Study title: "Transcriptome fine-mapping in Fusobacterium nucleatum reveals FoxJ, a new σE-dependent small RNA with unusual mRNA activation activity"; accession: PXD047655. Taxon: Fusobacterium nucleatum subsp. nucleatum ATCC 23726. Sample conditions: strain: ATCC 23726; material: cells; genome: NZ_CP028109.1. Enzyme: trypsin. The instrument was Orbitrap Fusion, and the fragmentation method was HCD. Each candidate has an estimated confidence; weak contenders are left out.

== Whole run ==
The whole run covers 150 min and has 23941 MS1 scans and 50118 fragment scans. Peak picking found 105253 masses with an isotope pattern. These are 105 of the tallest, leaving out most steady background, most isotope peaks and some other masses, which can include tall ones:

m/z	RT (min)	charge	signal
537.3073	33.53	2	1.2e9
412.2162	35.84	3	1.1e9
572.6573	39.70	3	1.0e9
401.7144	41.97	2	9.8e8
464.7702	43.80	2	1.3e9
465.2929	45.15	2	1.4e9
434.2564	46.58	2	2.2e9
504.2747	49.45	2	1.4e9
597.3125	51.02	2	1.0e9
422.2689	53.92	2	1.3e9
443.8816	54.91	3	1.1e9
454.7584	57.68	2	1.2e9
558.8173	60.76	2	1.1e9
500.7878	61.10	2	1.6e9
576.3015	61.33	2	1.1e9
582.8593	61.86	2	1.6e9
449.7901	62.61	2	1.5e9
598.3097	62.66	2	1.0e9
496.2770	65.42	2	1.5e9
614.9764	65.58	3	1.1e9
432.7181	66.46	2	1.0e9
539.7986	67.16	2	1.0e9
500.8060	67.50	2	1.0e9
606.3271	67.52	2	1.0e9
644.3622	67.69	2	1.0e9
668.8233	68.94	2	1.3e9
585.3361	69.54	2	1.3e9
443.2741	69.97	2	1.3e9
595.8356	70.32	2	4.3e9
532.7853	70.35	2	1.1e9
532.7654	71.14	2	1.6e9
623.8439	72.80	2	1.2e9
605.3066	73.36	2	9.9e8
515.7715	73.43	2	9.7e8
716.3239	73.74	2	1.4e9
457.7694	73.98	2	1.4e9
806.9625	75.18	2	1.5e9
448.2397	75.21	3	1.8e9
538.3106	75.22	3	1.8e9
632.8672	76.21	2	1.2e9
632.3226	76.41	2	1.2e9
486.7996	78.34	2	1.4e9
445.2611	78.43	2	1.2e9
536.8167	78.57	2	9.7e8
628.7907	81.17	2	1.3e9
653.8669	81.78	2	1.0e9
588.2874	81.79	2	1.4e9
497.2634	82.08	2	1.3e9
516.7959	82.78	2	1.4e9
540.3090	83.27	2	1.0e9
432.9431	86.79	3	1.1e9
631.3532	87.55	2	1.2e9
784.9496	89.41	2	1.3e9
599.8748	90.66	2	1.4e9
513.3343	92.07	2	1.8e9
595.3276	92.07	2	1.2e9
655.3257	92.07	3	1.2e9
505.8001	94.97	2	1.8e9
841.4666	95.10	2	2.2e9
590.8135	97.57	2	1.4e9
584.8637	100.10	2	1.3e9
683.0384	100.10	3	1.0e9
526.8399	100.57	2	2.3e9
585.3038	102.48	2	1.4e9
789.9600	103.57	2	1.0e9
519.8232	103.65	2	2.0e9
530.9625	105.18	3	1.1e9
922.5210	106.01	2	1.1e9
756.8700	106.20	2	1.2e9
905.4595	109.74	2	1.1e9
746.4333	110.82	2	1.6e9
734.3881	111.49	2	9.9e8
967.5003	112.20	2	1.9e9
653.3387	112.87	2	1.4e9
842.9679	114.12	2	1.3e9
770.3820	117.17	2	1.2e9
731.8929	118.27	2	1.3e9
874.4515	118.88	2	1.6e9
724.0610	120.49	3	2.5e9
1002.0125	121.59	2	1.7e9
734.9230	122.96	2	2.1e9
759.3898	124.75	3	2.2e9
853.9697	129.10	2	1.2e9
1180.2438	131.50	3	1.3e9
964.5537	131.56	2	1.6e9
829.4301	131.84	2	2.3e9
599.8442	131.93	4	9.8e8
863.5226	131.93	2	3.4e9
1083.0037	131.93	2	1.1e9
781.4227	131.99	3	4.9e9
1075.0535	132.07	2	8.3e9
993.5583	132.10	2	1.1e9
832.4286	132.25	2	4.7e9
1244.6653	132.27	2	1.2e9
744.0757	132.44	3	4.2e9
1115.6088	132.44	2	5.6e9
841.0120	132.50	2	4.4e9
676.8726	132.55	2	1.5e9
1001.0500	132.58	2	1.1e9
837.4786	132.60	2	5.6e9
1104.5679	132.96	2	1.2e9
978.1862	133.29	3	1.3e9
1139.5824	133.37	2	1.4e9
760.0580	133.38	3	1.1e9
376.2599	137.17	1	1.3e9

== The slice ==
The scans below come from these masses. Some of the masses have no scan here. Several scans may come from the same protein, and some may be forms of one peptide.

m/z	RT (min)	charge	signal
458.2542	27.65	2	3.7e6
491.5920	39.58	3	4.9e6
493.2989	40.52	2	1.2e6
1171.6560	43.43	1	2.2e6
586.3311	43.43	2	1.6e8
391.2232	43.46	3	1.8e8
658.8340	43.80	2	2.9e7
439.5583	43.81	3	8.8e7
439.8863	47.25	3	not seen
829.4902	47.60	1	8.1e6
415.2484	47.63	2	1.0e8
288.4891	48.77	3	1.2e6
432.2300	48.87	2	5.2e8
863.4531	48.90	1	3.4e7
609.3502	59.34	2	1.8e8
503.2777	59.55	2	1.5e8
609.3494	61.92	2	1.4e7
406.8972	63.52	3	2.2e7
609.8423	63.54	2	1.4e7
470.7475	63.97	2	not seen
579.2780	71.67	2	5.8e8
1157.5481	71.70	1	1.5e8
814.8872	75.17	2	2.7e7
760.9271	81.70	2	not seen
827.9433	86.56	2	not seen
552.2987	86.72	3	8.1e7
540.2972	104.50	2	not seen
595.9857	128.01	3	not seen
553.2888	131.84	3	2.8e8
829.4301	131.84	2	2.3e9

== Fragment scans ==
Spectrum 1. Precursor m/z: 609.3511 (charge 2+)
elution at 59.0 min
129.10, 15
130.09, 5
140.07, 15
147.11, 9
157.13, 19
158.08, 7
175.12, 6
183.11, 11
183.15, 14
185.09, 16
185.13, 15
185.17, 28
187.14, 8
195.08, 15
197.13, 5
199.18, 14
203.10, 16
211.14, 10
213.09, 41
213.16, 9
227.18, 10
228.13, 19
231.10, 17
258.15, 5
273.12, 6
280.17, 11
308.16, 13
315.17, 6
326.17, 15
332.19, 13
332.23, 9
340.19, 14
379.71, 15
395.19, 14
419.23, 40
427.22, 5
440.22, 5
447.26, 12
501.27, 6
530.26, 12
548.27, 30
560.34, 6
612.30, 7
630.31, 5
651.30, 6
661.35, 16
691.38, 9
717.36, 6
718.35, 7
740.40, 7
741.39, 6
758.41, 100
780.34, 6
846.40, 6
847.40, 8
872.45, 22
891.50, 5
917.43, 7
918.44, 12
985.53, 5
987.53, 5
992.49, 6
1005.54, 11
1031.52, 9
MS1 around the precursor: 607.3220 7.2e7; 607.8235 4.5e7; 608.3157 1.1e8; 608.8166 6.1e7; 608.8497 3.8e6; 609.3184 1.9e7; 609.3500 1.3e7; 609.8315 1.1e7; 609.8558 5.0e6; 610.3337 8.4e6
Annotated peaks: 129.10 y_1-H2O | 130.09 y_1-NH3 | 147.11 y_1 | 185.17 a_2 | 213.16 b_2 | 332.23 y_3 | 447.26 y_4 | 560.34 y_5 | 691.38 y_6 | 891.50 y_8 | 987.53 y_9-H2O | 1005.54 y_9
Top hit: VINSIMLDGKK
Posterior probability: 0.90
Source protein: Small ribosomal subunit protein uS7 (rpsG, Q8RIM0)

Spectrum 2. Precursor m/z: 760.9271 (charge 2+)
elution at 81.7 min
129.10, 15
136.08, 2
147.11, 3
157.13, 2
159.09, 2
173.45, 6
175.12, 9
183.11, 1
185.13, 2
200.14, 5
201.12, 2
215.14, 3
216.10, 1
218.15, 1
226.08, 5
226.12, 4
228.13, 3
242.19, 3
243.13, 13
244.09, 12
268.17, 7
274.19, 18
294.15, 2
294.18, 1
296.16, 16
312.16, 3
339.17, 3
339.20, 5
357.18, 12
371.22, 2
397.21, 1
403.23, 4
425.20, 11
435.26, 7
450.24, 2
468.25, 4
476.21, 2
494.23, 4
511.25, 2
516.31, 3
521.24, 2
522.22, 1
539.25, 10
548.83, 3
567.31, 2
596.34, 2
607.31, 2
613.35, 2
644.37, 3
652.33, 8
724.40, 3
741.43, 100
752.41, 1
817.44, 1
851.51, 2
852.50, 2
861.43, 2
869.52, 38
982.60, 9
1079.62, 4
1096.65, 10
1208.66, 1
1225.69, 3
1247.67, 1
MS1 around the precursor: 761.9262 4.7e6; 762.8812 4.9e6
Annotated peaks: 157.13 int(AL-CO) | 175.12 y_1 | 185.13 int(AL) | 200.14 int(NI-CO) | 215.14 int(LE-CO) | 216.10 int(EN-CO) | 226.08 int(EN-H2O) | 226.12 int(PQ) | 228.13 int(NI) | 242.19 int(IK) | 243.13 int(LE) | 244.09 int(EN) | 268.17 a_3 | 274.19 y_2 | 296.16 b_3 | 339.17 int(LEN-H2O) | 339.20 int(PQI) | 357.18 int(LEN) | 371.22 y_6++ | 397.21 a_4 | 403.23 y_3 | 425.20 b_4 | 435.26 y_7++ | 468.25 int(PQIE) | 511.25 a_5 | 516.31 y_4 | 521.24 b_5-H2O | 522.22 b_5-NH3 | 539.25 b_5 | 548.83 y_9++ | 567.31 int(PQIEV) | 613.35 y_10++ | 644.37 y_5 | 652.33 b_6 | 724.40 y_6-NH3 | 741.43 y_6 | 752.41 parent-NH3++ | 851.51 y_7-H2O | 852.50 y_7-NH3 | 869.52 y_7 | 982.60 y_8 | 1079.62 y_9-NH3 | 1096.65 y_9 | 1208.66 y_10-NH3 | 1225.69 y_10 | 1247.67 b_11
Top hit: [Gln->pyro-Glu]-QALENIKPQIEVR
Posterior probability: 0.99
Source protein: Small ribosomal subunit protein uS7 (rpsG, Q8RIM0)

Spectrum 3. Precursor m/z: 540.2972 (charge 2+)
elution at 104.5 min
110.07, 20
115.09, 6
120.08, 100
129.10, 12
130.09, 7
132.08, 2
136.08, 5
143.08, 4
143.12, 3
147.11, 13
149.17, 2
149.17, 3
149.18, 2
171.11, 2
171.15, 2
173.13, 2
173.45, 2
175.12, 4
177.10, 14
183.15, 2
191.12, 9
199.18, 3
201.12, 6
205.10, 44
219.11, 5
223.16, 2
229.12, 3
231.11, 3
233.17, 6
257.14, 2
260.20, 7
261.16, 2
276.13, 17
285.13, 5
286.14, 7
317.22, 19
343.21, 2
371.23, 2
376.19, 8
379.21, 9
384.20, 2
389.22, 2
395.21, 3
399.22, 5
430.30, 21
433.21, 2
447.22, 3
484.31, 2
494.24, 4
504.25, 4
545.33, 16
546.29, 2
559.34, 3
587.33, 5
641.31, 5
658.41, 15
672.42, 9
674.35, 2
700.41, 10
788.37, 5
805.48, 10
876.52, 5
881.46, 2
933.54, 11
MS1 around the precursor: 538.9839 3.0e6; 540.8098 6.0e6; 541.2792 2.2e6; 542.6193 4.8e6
Annotated peaks: 120.08 immonium F | 129.10 y_1-H2O | 130.09 y_1-NH3 | 147.11 y_1 | 261.16 y_2 | 389.22 y_3 | 674.35 b_6-NH3
Top hit: KTNFSIQNK
Posterior probability: 0.50
Source protein: UvrD-like helicase ATP-binding domain-containing protein (HMPREF3221_01905, A0A133NNC4), if the peptide is right
Likely also present: FGAFIDIGLK/2 at m/z 540.81, with 205.10 b_2 | 260.20 y_2 | 276.13 b_3 | 317.22 y_3 | 430.30 y_4 | 545.33 y_5 | 658.41 y_6 | 805.48 y_7 | 876.52 y_8 | 933.54 y_9

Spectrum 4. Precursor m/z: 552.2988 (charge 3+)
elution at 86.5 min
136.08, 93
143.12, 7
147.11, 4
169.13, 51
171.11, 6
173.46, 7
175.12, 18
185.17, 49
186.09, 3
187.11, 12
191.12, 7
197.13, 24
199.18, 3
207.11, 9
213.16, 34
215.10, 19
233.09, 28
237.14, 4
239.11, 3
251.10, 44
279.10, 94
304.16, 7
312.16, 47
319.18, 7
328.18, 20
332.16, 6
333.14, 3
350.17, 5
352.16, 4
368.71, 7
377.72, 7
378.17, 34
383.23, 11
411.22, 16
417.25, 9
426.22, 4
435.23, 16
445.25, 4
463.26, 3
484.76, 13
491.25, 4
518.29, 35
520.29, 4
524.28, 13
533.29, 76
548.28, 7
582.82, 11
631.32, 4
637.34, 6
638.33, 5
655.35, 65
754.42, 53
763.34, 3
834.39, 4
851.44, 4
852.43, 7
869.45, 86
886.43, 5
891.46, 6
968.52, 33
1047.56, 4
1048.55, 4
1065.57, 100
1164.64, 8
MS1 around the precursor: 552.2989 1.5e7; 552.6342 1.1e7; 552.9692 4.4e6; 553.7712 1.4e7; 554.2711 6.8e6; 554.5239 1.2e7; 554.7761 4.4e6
Annotated peaks: 136.08 immonium Y | 169.13 int(VP-CO) | 175.12 y_1 | 185.17 int(VI-CO) | 187.11 int(DV-CO) | 197.13 int(VP) | 213.16 int(VI) | 215.10 int(DV) | 237.14 int(VH) | 239.11 int(HT) | 251.10 a_2 | 279.10 b_2 | 304.16 y_2 | 312.16 int(PVD) | 319.18 y_5-H2O++ | 328.18 y_5++ | 350.17 a_3 | 352.16 int(DVH) | 368.71 y_6-H2O++ | 377.72 y_6++ | 378.17 b_3 | 411.22 int(VPVD) | 417.25 y_3 | 426.22 y_7-H2O++ | 435.23 y_7++ | 463.26 a_4 | 484.76 y_8++ | 491.25 b_4 | 518.29 y_4 | 524.28 y_9-H2O++ | 533.29 y_9++ | 548.28 int(PVDVH) | 582.82 y_10++ | 637.34 y_5-H2O | 638.33 y_5-NH3 | 655.35 y_5 | 754.42 y_6 | 851.44 y_7-H2O | 852.43 y_7-NH3 | 869.45 y_7 | 968.52 y_8 | 1047.56 y_9-H2O | 1048.55 y_9-NH3 | 1065.57 y_9 | 1164.64 y_10
Top hit: YDVIVPVDVHTIER
Posterior probability: 0.99
Source protein: Amidinotransferase (HMPREF0397_0388, D5RB03)

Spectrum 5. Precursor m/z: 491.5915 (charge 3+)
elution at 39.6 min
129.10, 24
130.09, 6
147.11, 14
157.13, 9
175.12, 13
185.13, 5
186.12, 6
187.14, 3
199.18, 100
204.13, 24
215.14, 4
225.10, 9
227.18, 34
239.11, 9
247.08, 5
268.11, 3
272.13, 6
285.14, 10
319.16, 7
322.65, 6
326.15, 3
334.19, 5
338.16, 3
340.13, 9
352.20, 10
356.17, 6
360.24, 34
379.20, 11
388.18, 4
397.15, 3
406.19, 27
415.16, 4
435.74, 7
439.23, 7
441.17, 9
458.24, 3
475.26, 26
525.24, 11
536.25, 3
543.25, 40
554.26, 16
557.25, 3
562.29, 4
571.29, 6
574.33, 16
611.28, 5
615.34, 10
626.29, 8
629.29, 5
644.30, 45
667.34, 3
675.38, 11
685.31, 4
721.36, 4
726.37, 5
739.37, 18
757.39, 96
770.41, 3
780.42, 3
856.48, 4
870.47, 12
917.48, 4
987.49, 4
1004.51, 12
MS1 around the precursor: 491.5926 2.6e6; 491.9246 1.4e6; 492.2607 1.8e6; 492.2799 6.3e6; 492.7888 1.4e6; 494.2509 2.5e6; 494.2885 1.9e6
Annotated peaks: 157.13 a_2 | 175.12 y_1 | 185.13 b_2 | 360.24 y_3 | 458.24 y_4-NH3 | 475.26 y_4 | 562.29 y_10-H2O++ | 571.29 y_10++ | 574.33 y_5 | 675.38 y_6 | 917.48 y_8 | 987.49 y_9-NH3 | 1004.51 y_9
Top hit: IAFHSNQTVDGKR
Posterior probability: 0.99
Source protein: Amidinotransferase (HMPREF0397_0388, D5RB03)
Likely also present: LILTHSDGK/2 at m/z 492.28, with 147.11 y_1 | 204.13 y_2 | 227.18 b_2 | 319.16 y_3 | 406.19 y_4 | 543.25 y_5 | 644.30 y_6 | 757.39 y_7 | 780.42 b_7 | 870.47 y_8

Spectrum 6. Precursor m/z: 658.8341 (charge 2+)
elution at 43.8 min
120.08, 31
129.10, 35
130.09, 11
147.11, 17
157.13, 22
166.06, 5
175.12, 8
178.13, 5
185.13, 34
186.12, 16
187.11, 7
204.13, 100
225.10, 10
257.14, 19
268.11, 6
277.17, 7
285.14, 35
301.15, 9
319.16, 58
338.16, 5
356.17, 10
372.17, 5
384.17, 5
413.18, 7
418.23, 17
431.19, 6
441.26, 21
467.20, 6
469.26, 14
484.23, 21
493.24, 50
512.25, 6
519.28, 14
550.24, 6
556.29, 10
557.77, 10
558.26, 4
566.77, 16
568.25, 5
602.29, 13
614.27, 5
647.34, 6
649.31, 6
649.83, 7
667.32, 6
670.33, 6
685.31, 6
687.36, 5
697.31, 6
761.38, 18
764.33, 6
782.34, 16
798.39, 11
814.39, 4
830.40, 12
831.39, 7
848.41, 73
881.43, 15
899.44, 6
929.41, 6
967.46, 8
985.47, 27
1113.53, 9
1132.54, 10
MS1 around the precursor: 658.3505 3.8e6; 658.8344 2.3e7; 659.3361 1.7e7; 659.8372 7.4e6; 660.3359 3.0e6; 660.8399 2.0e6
Against scan 5, this peptide measures about 156.10 Da lighter. The peaks in common include that scan's b_2. Moved by the same mass: that scan's y_3 to 204.13 (y_2 here), y_4 to 319.16 (y_3 here), y_5 to 418.23 (y_4 here), y_6 to 519.28 (y_5 here), y_8 to 761.38 (y_7 here).
Annotated peaks: 120.08 immonium F | 129.10 y_1-H2O | 130.09 y_1-NH3 | 147.11 y_1 | 157.13 a_2 | 185.13 b_2 | 186.12 y_2-H2O | 187.11 y_2-NH3 | 204.13 y_2 | 225.10 int(HS) | 257.14 int(FH-CO) | 285.14 int(FH) | 301.15 y_3-H2O | 319.16 y_3 | 356.17 int(AFH) | 372.17 int(FHS) | 418.23 y_4 | 431.19 int(SNQT) | 441.26 a_4 | 467.20 int(HSNQ) | 469.26 b_4 | 484.23 y_9-H2O++ | 493.24 y_9++ | 519.28 y_5 | 556.29 b_5 | 557.77 y_10-H2O++ | 558.26 y_10-NH3++ | 566.77 y_10++ | 602.29 y_11++ | 647.34 y_6 | 649.83 parent-H2O++ | 670.33 b_6 | 761.38 y_7 | 798.39 b_7 | 830.40 y_8-H2O | 831.39 y_8-NH3 | 848.41 y_8 | 881.43 b_8-H2O | 899.44 b_8 | 967.46 y_9-H2O | 985.47 y_9 | 1113.53 b_10 | 1132.54 y_10
Top hit: IAFHSNQTVDGK
Posterior probability: 0.99
Source protein: Amidinotransferase (HMPREF0397_0388, D5RB03)

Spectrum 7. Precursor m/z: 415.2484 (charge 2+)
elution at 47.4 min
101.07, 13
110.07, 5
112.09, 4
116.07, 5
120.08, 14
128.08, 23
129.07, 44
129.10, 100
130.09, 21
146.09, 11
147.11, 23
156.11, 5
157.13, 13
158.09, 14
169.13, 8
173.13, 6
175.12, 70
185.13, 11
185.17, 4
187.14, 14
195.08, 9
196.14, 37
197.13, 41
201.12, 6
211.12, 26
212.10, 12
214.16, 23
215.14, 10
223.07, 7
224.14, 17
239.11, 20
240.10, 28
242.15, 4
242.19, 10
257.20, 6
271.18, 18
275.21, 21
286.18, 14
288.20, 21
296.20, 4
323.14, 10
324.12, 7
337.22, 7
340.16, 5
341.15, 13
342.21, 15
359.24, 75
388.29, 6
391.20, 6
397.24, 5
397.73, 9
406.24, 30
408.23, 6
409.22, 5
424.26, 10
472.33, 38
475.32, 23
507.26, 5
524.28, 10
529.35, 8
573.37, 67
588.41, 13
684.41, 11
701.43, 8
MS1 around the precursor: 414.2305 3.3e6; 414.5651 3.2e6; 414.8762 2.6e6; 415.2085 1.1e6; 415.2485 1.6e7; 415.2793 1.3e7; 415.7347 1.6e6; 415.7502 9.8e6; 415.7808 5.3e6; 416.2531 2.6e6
Annotated peaks: 101.07 a_1 | 112.09 immonium R-NH3 | 157.13 int(LA-CO) | 158.09 y_1-NH3 | 175.12 y_1 | 185.13 int(LA) | 187.14 int(TL-CO) | 197.13 int(TL-H2O) | 215.14 int(TL) | 239.11 b_2-H2O | 240.10 b_2-NH3 | 271.18 y_2-NH3 | 286.18 int(TLA) | 288.20 y_2 | 340.16 b_3-H2O | 341.15 b_3-NH3 | 342.21 y_3-NH3 | 359.24 y_3 | 406.24 parent-H2O++ | 472.33 y_4 | 524.28 b_5-H2O | 573.37 y_5 | 684.41 y_6-NH3 | 701.43 y_6
Top hit: QQTLAIR
Posterior probability: 0.99
Source protein: Small ribosomal subunit protein uS7 (rpsG, Q8RIM0)

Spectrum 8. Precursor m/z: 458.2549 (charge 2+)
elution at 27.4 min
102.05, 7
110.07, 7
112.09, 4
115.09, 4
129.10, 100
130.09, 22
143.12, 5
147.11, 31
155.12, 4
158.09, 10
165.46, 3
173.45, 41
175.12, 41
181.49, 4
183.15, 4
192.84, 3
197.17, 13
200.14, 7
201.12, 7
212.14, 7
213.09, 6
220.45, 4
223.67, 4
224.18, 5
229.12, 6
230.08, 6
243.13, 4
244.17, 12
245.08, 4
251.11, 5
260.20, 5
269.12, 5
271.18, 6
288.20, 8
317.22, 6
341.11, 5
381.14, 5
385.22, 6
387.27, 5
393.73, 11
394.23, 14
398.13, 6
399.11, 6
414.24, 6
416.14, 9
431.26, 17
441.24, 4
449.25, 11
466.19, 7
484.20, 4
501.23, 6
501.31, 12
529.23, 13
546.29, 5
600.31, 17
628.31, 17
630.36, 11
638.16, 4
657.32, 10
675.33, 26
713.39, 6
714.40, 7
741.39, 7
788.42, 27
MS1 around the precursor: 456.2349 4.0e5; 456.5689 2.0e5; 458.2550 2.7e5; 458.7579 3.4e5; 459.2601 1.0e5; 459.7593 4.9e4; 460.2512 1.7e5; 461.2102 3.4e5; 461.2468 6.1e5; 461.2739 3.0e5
Annotated peaks: 102.05 a_1 | 112.09 immonium R-NH3 | 158.09 y_1-NH3 | 175.12 y_1 | 269.12 b_2-NH3 | 271.18 y_2-NH3 | 288.20 y_2 | 385.22 y_6-NH3++ | 387.27 y_3 | 393.73 y_6++ | 449.25 parent-H2O++ | 501.31 y_4 | 529.23 b_4 | 600.31 a_5 | 628.31 b_5 | 630.36 y_5 | 713.39 a_6 | 741.39 b_6
Top hit: ERENVIR
Posterior probability: 0.99
Source protein: Amidinotransferase (HMPREF0397_0388, D5RB03)

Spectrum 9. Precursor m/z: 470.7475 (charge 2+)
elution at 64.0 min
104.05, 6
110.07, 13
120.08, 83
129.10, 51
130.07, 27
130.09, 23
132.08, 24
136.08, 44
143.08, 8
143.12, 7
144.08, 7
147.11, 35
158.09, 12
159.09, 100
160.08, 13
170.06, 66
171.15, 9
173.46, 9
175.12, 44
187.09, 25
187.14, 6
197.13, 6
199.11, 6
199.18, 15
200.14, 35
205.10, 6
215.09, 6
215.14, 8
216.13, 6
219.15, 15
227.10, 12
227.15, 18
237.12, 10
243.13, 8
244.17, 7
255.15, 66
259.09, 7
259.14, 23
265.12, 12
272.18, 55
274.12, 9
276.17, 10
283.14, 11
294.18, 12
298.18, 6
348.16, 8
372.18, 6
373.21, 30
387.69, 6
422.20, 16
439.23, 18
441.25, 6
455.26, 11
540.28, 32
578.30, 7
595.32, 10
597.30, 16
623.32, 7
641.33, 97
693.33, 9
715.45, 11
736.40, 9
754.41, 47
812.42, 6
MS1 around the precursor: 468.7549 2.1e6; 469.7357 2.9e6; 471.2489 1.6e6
Annotated peaks: 136.08 immonium Y | 158.09 y_1-NH3 | 159.09 immonium W | 175.12 y_1 | 259.14 y_2-NH3 | 272.18 a_2 | 276.17 y_2 | 422.20 y_3-NH3 | 439.23 y_3 | 540.28 y_4 | 623.32 y_5-H2O | 641.33 y_5 | 736.40 y_6-H2O | 754.41 y_6
Top hit: WLTTYTR
Posterior probability: 0.99
Source protein: Small ribosomal subunit protein uS7 (rpsG, Q8RIM0)

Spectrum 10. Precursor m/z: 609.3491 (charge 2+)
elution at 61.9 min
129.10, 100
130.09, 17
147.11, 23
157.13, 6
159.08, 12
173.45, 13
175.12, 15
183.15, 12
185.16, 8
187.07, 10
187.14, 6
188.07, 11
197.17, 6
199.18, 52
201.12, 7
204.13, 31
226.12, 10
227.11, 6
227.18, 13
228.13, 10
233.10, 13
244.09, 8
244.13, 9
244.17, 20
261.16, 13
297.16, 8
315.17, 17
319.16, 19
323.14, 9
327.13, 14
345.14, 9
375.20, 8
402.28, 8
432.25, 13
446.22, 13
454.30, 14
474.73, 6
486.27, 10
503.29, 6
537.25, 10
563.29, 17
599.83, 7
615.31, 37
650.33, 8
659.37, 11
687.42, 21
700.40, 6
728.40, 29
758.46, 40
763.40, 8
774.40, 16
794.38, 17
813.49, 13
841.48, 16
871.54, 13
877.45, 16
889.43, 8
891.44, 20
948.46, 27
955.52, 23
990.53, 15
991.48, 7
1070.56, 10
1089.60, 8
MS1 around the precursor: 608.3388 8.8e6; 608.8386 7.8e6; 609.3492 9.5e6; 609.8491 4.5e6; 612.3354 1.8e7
Annotated peaks: 129.10 y_1-H2O | 130.09 y_1-NH3 | 147.11 y_1 | 204.13 y_2 | 319.16 y_3 | 432.25 y_4 | 563.29 y_5 | 763.40 y_7 | 877.45 y_8 | 990.53 y_9 | 1089.60 y_10
Top hit: KVINSIMLDGK
Posterior probability: 0.99
Source protein: Small ribosomal subunit protein uS7 (rpsG, Q8RIM0)

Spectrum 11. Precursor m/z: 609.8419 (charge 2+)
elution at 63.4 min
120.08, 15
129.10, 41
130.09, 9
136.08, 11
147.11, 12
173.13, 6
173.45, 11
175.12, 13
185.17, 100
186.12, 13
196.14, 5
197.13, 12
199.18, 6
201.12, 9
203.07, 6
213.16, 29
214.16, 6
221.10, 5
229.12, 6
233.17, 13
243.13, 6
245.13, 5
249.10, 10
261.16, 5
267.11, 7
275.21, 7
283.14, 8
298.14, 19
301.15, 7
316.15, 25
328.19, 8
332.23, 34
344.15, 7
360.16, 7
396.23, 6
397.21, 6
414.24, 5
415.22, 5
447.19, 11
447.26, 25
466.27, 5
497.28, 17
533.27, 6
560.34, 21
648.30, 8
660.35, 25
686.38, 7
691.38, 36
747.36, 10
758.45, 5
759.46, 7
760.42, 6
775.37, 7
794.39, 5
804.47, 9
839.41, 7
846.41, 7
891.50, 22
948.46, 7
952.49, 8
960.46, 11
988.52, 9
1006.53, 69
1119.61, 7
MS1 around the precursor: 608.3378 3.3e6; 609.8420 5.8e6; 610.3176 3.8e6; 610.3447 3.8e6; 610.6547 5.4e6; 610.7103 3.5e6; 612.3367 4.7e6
Relative to scan 1, this peptide measures about 0.98 Da heavier. Recurring here: that scan's b_2, y_1, y_3, y_4, y_5, y_6 and y_8. Moved by the same mass: scan 1's y_9 to 1006.53.
Annotated peaks: 129.10 y_1-H2O | 130.09 y_1-NH3 | 147.11 y_1 | 173.13 int(SI-CO) | 185.17 a_2 | 186.12 int(GK) | 201.12 int(SI) | 203.07 int(N[Deamidated]S) | 213.16 b_2 | 229.12 int(IN[Deamidated]) | 245.13 int(IM) | 275.21 y_2 | 298.14 int(IN[Deamidated]S-H2O) | 301.15 int(DGK) | 316.15 int(IN[Deamidated]S) | 328.19 b_3 | 332.23 y_3 | 360.16 int(MLD) | 397.21 b_4-H2O | 414.24 int(LDGK) | 415.22 b_4 | 447.19 int(N[Deamidated]SIM) | 447.26 y_4 | 560.34 y_5 | 691.38 y_6 | 804.47 y_7 | 891.50 y_8 | 988.52 y_9-H2O | 1006.53 y_9 | 1119.61 y_10
Top hit: VIN[Deamidated]SIMLDGKK
Posterior probability: 0.99
Source protein: Small ribosomal subunit protein uS7 (rpsG, Q8RIM0)

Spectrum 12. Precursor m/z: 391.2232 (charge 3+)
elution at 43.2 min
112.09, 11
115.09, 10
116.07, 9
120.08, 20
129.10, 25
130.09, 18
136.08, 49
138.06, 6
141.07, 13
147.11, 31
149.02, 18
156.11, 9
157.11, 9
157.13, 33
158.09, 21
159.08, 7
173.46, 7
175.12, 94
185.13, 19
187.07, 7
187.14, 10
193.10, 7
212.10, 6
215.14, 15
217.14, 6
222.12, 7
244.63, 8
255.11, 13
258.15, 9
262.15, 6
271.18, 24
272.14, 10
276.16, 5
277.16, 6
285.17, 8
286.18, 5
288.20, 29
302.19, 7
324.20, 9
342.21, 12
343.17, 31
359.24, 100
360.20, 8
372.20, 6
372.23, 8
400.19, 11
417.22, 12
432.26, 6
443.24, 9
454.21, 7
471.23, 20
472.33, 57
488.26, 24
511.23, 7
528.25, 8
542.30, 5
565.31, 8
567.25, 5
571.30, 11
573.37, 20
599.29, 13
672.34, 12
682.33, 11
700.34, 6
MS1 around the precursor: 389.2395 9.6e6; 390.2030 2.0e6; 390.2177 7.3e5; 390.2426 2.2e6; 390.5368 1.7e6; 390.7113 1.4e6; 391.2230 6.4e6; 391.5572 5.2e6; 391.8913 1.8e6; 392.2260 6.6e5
Relative to scan 7, this peptide measures about 342.17 Da heavier. Shared peaks include scan 7's y_1, y_2, y_3, y_4 and y_5.
Annotated peaks: 112.09 immonium R-NH3 | 157.11 y_1-H2O | 157.13 int(LA-CO) | 158.09 y_1-NH3 | 159.08 a_2 | 175.12 y_1 | 185.13 int(LA) | 187.07 b_2 | 187.14 int(TL-CO) | 215.14 int(TL) | 271.18 y_2-NH3 | 272.14 int(DR) | 285.17 int(RQ) | 286.18 int(TLA) | 288.20 y_2 | 342.21 y_3-NH3 | 343.17 b_3 | 359.24 y_3 | 400.19 int(DRQ) | 443.24 a_4 | 454.21 b_4-NH3 | 471.23 b_4 | 472.33 y_4 | 528.25 int(DRQQ) | 542.30 y_9-NH3++ | 571.30 a_5 | 573.37 y_5 | 599.29 b_5 | 672.34 a_6 | 682.33 b_6-H2O | 700.34 b_6
Top hit: ADRQQTLAIR
Posterior probability: 0.99
Source protein: Small ribosomal subunit protein uS7 (rpsG, Q8RIM0)

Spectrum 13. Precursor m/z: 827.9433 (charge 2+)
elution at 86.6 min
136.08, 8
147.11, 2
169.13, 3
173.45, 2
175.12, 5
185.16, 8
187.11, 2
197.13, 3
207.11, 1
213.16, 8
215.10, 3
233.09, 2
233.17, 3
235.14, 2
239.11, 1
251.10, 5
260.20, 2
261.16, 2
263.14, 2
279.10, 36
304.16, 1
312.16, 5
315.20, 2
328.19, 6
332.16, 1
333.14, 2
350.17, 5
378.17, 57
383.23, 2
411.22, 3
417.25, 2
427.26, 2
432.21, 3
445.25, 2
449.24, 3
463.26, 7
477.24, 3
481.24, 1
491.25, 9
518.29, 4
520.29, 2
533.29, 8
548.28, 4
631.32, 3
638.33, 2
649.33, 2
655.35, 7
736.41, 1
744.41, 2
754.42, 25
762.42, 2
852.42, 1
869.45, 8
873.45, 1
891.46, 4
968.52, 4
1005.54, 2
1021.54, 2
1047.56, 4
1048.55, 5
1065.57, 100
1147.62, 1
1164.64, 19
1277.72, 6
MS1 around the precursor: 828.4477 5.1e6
The same neutral mass as scan 4, in a different charge state and at about the same time. The peaks in common include scan 4's y_4, y_5, y_6, y_7, y_8, y_9, y_9++ and y_10.
Annotated peaks: 136.08 immonium Y | 169.13 int(VP-CO) | 175.12 y_1 | 185.16 int(VI-CO) | 187.11 int(DV-CO) | 197.13 int(VP) | 213.16 int(VI) | 215.10 int(DV) | 239.11 int(HT) | 251.10 a_2 | 279.10 b_2 | 304.16 y_2 | 312.16 int(PVD) | 328.19 int(DVI) | 350.17 a_3 | 378.17 b_3 | 411.22 int(VPVD) | 417.25 y_3 | 427.26 int(DVIV) | 463.26 a_4 | 481.24 int(HTIE) | 491.25 b_4 | 518.29 y_4 | 533.29 y_9++ | 548.28 int(PVDVH) | 638.33 y_5-NH3 | 649.33 int(PVDVHT) | 655.35 y_5 | 736.41 y_6-H2O | 754.42 y_6 | 852.42 y_7-NH3 | 869.45 y_7 | 968.52 y_8 | 1047.56 y_9-H2O | 1048.55 y_9-NH3 | 1065.57 y_9 | 1147.62 y_10-NH3 | 1164.64 y_10 | 1277.72 y_11
Top hit: YDVIVPVDVHTIER
Posterior probability: 0.99
Source protein: Amidinotransferase (HMPREF0397_0388, D5RB03)

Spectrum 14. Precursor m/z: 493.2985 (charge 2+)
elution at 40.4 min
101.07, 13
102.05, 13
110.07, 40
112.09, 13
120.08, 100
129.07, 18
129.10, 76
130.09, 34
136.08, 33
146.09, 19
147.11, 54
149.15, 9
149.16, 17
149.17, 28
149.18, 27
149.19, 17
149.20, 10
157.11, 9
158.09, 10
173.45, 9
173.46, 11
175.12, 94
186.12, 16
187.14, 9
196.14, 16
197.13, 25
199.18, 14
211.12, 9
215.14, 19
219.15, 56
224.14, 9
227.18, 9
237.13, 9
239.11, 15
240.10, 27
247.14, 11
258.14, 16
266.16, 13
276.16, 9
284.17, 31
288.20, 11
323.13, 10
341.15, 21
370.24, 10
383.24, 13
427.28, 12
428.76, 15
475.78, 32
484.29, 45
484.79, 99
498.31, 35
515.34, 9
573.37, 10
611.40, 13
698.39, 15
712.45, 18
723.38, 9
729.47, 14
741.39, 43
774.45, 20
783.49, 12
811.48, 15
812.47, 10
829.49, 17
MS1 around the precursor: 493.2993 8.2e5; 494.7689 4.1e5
Against scan 7, this peptide measures about 156.10 Da heavier. Shared peaks include that scan's y_1, y_2 and y_5.
Annotated peaks: 101.07 immonium Q | 112.09 immonium R-NH3 | 157.11 y_1-H2O | 158.09 y_1-NH3 | 175.12 y_1 | 288.20 y_2 | 484.29 parent-H2O++ | 484.79 parent-NH3++ | 573.37 y_5 | 698.39 b_6 | 783.49 a_7 | 811.48 b_7 | 812.47 y_7-NH3 | 829.49 y_7
Top hit: RQQTLAIR
Posterior probability: 0.95
Source protein: Small ribosomal subunit protein uS7 (rpsG, Q8RIM0)

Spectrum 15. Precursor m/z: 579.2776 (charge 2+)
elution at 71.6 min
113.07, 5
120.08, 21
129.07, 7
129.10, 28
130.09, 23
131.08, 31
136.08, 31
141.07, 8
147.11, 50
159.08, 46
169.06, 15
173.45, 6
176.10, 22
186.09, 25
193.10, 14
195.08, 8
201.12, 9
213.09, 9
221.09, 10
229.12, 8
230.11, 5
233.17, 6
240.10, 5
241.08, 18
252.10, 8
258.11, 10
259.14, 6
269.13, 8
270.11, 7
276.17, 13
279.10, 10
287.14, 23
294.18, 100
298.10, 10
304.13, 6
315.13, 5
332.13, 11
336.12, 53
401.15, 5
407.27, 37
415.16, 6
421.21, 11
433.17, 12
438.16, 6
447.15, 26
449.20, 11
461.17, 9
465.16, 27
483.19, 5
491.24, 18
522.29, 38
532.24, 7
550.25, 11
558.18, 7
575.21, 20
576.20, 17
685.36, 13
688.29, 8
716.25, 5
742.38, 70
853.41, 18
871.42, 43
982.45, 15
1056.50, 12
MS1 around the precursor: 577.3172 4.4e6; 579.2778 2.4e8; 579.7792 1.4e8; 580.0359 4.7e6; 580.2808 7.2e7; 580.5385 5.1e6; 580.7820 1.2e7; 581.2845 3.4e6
Annotated peaks: 120.08 immonium F | 129.10 y_1-H2O | 130.09 y_1-NH3 | 131.08 a_2 | 136.08 immonium Y | 141.07 b_2-H2O | 147.11 y_1 | 159.08 b_2 | 186.09 int(GQ) | 193.10 int(GY-CO) | 201.12 int(DI-CO) | 221.09 int(GY) | 229.12 int(DI) | 230.11 int(QE-CO) | 240.10 int(QE-H2O) | 258.11 int(QE) | 259.14 a_3 | 269.13 b_3-H2O | 270.11 b_3-NH3 | 276.17 y_2-H2O | 279.10 int(YD) | 287.14 b_3 | 294.18 y_2 | 315.13 int(GQE) | 336.12 int(GYD) | 407.27 y_3 | 449.20 int(GYDI) | 465.16 int(EGYD) | 491.24 y_8-H2O++ | 522.29 y_4 | 685.36 y_5 | 742.38 y_6 | 853.41 y_7-H2O | 871.42 y_7 | 982.45 y_8-NH3 | 1056.50 y_9
Top hit: TGQEGYDIFK
Posterior probability: 0.99
Source protein: Small ribosomal subunit protein uS7 (rpsG, Q8RIM0)

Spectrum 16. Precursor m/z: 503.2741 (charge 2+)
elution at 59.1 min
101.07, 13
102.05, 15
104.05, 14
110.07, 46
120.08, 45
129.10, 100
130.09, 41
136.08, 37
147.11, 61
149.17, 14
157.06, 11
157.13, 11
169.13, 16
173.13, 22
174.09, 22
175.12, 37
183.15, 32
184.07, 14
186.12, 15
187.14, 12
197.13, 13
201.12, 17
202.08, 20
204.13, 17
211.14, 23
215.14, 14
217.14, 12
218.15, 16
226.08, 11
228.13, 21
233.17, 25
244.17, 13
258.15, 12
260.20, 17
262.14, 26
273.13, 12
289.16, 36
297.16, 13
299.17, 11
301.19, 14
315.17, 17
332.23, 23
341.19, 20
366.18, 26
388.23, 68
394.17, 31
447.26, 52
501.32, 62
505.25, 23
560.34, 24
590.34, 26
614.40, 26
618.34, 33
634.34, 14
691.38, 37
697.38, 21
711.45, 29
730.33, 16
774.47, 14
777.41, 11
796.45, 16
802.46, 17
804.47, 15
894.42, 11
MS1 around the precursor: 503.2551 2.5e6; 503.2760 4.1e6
Relative to scan 1, the neutral mass is about 212.15 Da lighter. Recurring here: scan 1's y_1, y_3, y_4, y_5 and y_6.
Annotated peaks: 104.05 immonium M | 129.10 y_1-H2O | 130.09 y_1-NH3 | 147.11 y_1 | 174.09 a_2 | 184.07 b_2-H2O | 202.08 b_2 | 297.16 b_3-H2O | 315.17 b_3 | 332.23 y_3 | 447.26 y_4 | 560.34 y_5 | 691.38 y_6 | 804.47 y_7
Top hit: NSIMLDGKK
Posterior probability: 0.99
Source protein: Small ribosomal subunit protein uS7 (rpsG, Q8RIM0)

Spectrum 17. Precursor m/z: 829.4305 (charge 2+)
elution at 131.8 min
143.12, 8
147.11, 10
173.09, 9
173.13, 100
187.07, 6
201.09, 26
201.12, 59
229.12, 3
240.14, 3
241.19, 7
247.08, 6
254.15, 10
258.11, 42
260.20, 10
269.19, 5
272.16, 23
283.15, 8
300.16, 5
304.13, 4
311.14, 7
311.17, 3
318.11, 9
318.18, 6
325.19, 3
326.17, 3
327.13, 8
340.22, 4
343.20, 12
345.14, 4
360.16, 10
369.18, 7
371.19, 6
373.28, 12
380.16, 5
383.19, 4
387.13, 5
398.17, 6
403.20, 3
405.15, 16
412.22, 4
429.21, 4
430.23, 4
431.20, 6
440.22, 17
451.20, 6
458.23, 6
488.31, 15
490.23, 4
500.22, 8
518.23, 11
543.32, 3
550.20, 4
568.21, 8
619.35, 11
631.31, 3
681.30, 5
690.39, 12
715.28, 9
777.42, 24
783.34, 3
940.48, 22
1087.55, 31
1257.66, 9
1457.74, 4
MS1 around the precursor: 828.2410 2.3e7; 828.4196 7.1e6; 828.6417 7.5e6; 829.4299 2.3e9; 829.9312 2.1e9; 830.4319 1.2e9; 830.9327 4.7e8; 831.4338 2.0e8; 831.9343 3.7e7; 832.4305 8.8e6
Annotated peaks: 147.11 y_1 | 173.09 int(AE-CO) | 173.13 a_2 | 187.07 int(EG) | 201.09 int(AE) | 201.12 b_2 | 229.12 int(DL) | 247.08 int(MD) | 254.15 b_3-H2O | 258.11 int(AEG) | 260.20 y_2 | 272.16 b_3 | 283.15 int(FY-CO) | 300.16 int(EGI) | 311.14 int(FY) | 318.11 int(AMD) | 318.18 int(GIF) | 360.16 int(MDL) | 371.19 int(IAEG) | 373.28 y_3 | 380.16 int(FYS-H2O) | 383.19 b_4-H2O | 398.17 int(FYS) | 405.15 int(SAMD) | 430.23 a_5 | 431.20 int(AMDL) | 440.22 b_5-H2O | 458.23 b_5 | 488.31 y_4 | 619.35 y_5 | 690.39 y_6 | 777.42 y_7 | 940.48 y_8 | 1087.55 y_9 | 1257.66 y_11 | 1457.74 y_13
Top hit: SIAEGIFYSAMDLIK
Posterior probability: 0.99
Source protein: Small ribosomal subunit protein uS7 (rpsG, Q8RIM0)

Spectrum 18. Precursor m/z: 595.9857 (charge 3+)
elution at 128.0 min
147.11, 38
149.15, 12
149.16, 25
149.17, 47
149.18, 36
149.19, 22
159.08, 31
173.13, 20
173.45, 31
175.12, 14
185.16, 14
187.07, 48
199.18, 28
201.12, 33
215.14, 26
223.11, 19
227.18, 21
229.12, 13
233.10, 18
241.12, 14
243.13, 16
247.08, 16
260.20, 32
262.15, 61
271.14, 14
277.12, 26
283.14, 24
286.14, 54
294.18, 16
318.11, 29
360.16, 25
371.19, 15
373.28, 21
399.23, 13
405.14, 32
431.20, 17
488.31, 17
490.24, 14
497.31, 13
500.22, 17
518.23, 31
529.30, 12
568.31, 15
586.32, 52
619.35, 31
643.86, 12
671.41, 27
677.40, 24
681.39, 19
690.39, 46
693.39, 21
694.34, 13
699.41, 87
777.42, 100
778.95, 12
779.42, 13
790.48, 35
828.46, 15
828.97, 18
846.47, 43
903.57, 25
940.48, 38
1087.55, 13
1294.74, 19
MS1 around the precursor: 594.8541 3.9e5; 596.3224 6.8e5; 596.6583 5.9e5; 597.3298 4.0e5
Against scan 17, the neutral mass is about 128.09 Da heavier. The peaks in common include that scan's y_2, y_3, y_4, y_5, y_6, y_7, y_8 and y_9. Shifted by that mass: that scan's b_5 to 586.32 (b_6 here).
Annotated peaks: 147.11 y_1 | 260.20 y_2 | 318.11 int(AMD) | 360.16 int(MDL) | 371.19 int(IAEG) | 373.28 y_3 | 405.14 int(SAMD) | 431.20 int(AMDL) | 488.31 y_4 | 529.30 b_5 | 568.31 b_6-H2O | 586.32 b_6 | 619.35 y_5 | 671.41 a_7 | 681.39 b_7-H2O | 690.39 y_6 | 699.41 b_7 | 777.42 y_7 | 828.46 b_8-H2O | 846.47 b_8 | 940.48 y_8 | 1087.55 y_9
Top hit: KSIAEGIFYSAMDLIK
Posterior probability: 0.99
Source protein: Small ribosomal subunit protein uS7 (rpsG, Q8RIM0)

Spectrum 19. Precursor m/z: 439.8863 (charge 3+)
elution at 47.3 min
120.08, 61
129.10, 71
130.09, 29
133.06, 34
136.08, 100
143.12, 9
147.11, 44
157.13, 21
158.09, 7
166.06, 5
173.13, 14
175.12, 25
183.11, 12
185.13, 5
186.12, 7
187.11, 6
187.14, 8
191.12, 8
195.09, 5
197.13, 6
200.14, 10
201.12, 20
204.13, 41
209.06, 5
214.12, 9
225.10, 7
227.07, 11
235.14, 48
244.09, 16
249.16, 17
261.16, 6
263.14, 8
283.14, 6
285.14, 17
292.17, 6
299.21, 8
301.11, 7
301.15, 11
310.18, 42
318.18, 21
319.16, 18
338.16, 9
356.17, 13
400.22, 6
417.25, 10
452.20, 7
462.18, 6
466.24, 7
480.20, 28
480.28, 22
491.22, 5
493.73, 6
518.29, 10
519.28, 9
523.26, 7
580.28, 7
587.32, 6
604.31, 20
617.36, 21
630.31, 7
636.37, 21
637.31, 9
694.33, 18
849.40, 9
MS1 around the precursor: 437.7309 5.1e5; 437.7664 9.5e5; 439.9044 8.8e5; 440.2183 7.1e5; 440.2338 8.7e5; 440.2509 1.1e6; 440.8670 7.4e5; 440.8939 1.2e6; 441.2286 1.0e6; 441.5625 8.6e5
Against scan 6, the neutral mass is about 0.98 Da heavier. The peaks in common include that scan's b_2, y_1, y_2, y_3 and y_5. Moved by the same mass, divided by the ion's charge: scan 6's y_8 to 849.40, y_9++ to 493.73.
Annotated peaks: 120.08 immonium F | 129.10 y_1-H2O | 130.09 y_1-NH3 | 147.11 y_1 | 157.13 a_2 | 185.13 b_2 | 186.12 y_2-H2O | 187.11 y_2-NH3 | 204.13 y_2 | 301.15 y_3-H2O | 319.16 y_3 | 356.17 int(AFH) | 400.22 y_4-H2O | 493.73 y_9++ | 519.28 y_5 | 630.31 y_6-NH3 | 849.40 y_8
Top hit: IAFHSN[Deamidated]QTVDGK
Posterior probability: 0.80
Other possibilities: IAFHSNQ[Deamidated]TVDGK 0.15
Source protein: Amidinotransferase (HMPREF0397_0388, D5RB03)

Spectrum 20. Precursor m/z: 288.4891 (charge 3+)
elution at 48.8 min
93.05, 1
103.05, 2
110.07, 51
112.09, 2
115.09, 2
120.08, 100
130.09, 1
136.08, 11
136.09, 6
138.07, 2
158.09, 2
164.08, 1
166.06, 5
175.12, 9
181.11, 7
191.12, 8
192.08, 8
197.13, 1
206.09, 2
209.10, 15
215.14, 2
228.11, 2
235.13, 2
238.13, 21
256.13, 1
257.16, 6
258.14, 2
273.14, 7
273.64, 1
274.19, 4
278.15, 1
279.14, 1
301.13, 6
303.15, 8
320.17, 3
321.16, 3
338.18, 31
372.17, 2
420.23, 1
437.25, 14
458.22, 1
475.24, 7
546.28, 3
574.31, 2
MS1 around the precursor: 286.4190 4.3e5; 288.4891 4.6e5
Annotated peaks: 110.07 immonium H | 112.09 immonium R-NH3 | 120.08 immonium F | 136.08 immonium Y | 181.11 int(AH-CO) | 191.12 a_2 | 209.10 int(AH) | 257.16 y_2-NH3 | 273.14 int(HY-CO) | 274.19 y_2 | 301.13 int(HY) | 320.17 int(YR) | 372.17 int(AHY) | 420.23 y_3-NH3 | 437.25 y_3 | 574.31 y_4
Top hit: AFAHYRV
Posterior probability: 0.90
Source protein: Small ribosomal subunit protein uS7 (rpsG, Q8RIM0)

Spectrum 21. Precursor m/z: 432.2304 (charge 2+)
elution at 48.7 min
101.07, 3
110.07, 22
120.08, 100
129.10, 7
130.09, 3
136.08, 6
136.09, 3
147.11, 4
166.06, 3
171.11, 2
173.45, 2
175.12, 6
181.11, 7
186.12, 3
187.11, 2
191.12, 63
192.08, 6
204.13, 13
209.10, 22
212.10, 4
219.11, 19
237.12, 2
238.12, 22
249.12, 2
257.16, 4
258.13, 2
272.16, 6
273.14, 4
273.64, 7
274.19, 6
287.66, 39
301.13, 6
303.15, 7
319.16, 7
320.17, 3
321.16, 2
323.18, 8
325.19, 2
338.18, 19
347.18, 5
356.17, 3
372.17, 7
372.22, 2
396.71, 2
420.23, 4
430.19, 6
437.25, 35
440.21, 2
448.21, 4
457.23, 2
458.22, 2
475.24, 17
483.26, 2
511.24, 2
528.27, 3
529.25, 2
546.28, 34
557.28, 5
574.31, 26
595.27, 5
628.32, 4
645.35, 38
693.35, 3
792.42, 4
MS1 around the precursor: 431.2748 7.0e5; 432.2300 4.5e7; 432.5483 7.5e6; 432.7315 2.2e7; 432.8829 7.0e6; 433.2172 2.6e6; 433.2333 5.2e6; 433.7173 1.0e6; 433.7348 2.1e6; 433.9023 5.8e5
Same neutral mass as scan 20, at another charge and at about the same time. Recurring here: that scan's y_2, y_3 and y_4.
Annotated peaks: 110.07 immonium H | 120.08 immonium F | 136.08 immonium Y | 181.11 int(AH-CO) | 191.12 a_2 | 209.10 int(AH) | 219.11 b_2 | 257.16 y_2-NH3 | 273.14 int(HY-CO) | 274.19 y_2 | 287.66 y_4++ | 301.13 int(HY) | 320.17 int(YR) | 323.18 y_5++ | 356.17 int(FAH) | 372.17 int(AHY) | 396.71 y_6++ | 420.23 y_3-NH3 | 437.25 y_3 | 457.23 int(HYR) | 528.27 int(AHYR) | 557.28 y_4-NH3 | 574.31 y_4 | 628.32 y_5-NH3 | 645.35 y_5 | 792.42 y_6
Top hit: AFAHYRV
Posterior probability: 0.99
Source protein: Small ribosomal subunit protein uS7 (rpsG, Q8RIM0)

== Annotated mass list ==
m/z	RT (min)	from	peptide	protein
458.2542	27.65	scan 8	ERENVIR	Amidinotransferase (D5RB03)
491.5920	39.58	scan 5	IAFHSNQTVDGKR	Amidinotransferase (D5RB03)
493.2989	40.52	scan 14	RQQTLAIR	rpsG
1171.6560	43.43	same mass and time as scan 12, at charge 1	ADRQQTLAIR	rpsG
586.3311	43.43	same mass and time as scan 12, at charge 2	ADRQQTLAIR	rpsG
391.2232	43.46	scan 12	ADRQQTLAIR	rpsG
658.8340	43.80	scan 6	IAFHSNQTVDGK	Amidinotransferase (D5RB03)
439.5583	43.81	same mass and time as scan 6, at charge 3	IAFHSNQTVDGK	Amidinotransferase (D5RB03)
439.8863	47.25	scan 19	IAFHSN[Deamidated]QTVDGK (site uncertain)	Amidinotransferase (D5RB03)
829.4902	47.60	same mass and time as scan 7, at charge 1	QQTLAIR	rpsG
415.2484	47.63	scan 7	QQTLAIR	rpsG
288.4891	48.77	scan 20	AFAHYRV	rpsG
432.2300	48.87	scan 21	AFAHYRV	rpsG
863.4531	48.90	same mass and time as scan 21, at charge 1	AFAHYRV	rpsG
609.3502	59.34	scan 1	VINSIMLDGKK	rpsG
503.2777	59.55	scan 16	NSIMLDGKK	rpsG
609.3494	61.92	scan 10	KVINSIMLDGK	rpsG
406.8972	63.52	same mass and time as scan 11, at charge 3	VIN[Deamidated]SIMLDGKK	rpsG
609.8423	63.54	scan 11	VIN[Deamidated]SIMLDGKK	rpsG
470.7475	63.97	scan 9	WLTTYTR	rpsG
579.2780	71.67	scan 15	TGQEGYDIFK	rpsG
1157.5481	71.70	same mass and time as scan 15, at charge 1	TGQEGYDIFK	rpsG
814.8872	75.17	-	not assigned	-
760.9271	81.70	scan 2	[Gln->pyro-Glu]-QALENIKPQIEVR	rpsG
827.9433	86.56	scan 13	YDVIVPVDVHTIER	Amidinotransferase (D5RB03)
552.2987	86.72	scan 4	YDVIVPVDVHTIER	Amidinotransferase (D5RB03)
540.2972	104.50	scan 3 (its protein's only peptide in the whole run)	KTNFSIQNK (uncertain)	UvrD-like helicase ATP-binding domain-containing protein (A0A133NNC4), if the peptide is right (rests on one peptide)
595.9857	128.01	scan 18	KSIAEGIFYSAMDLIK	rpsG
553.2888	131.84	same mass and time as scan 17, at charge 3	SIAEGIFYSAMDLIK	rpsG
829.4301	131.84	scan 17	SIAEGIFYSAMDLIK	rpsG

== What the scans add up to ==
- Scans 1, 2, 7, 9, 10, 11, 12, 14, 15, 16, 17, 18, 20 and 21: 12 peptides of Small ribosomal subunit protein uS7 (rpsG, Q8RIM0). These scans cover residues 25-51, 54-76, 93-109 and 150-156 of its 156 residues.
- Scans 4, 5, 6, 8, 13 and 19: 4 peptides of Amidinotransferase (HMPREF0397_0388, D5RB03). These scans cover residues 178-190, 219-225 and 282-295 of its 310 residues.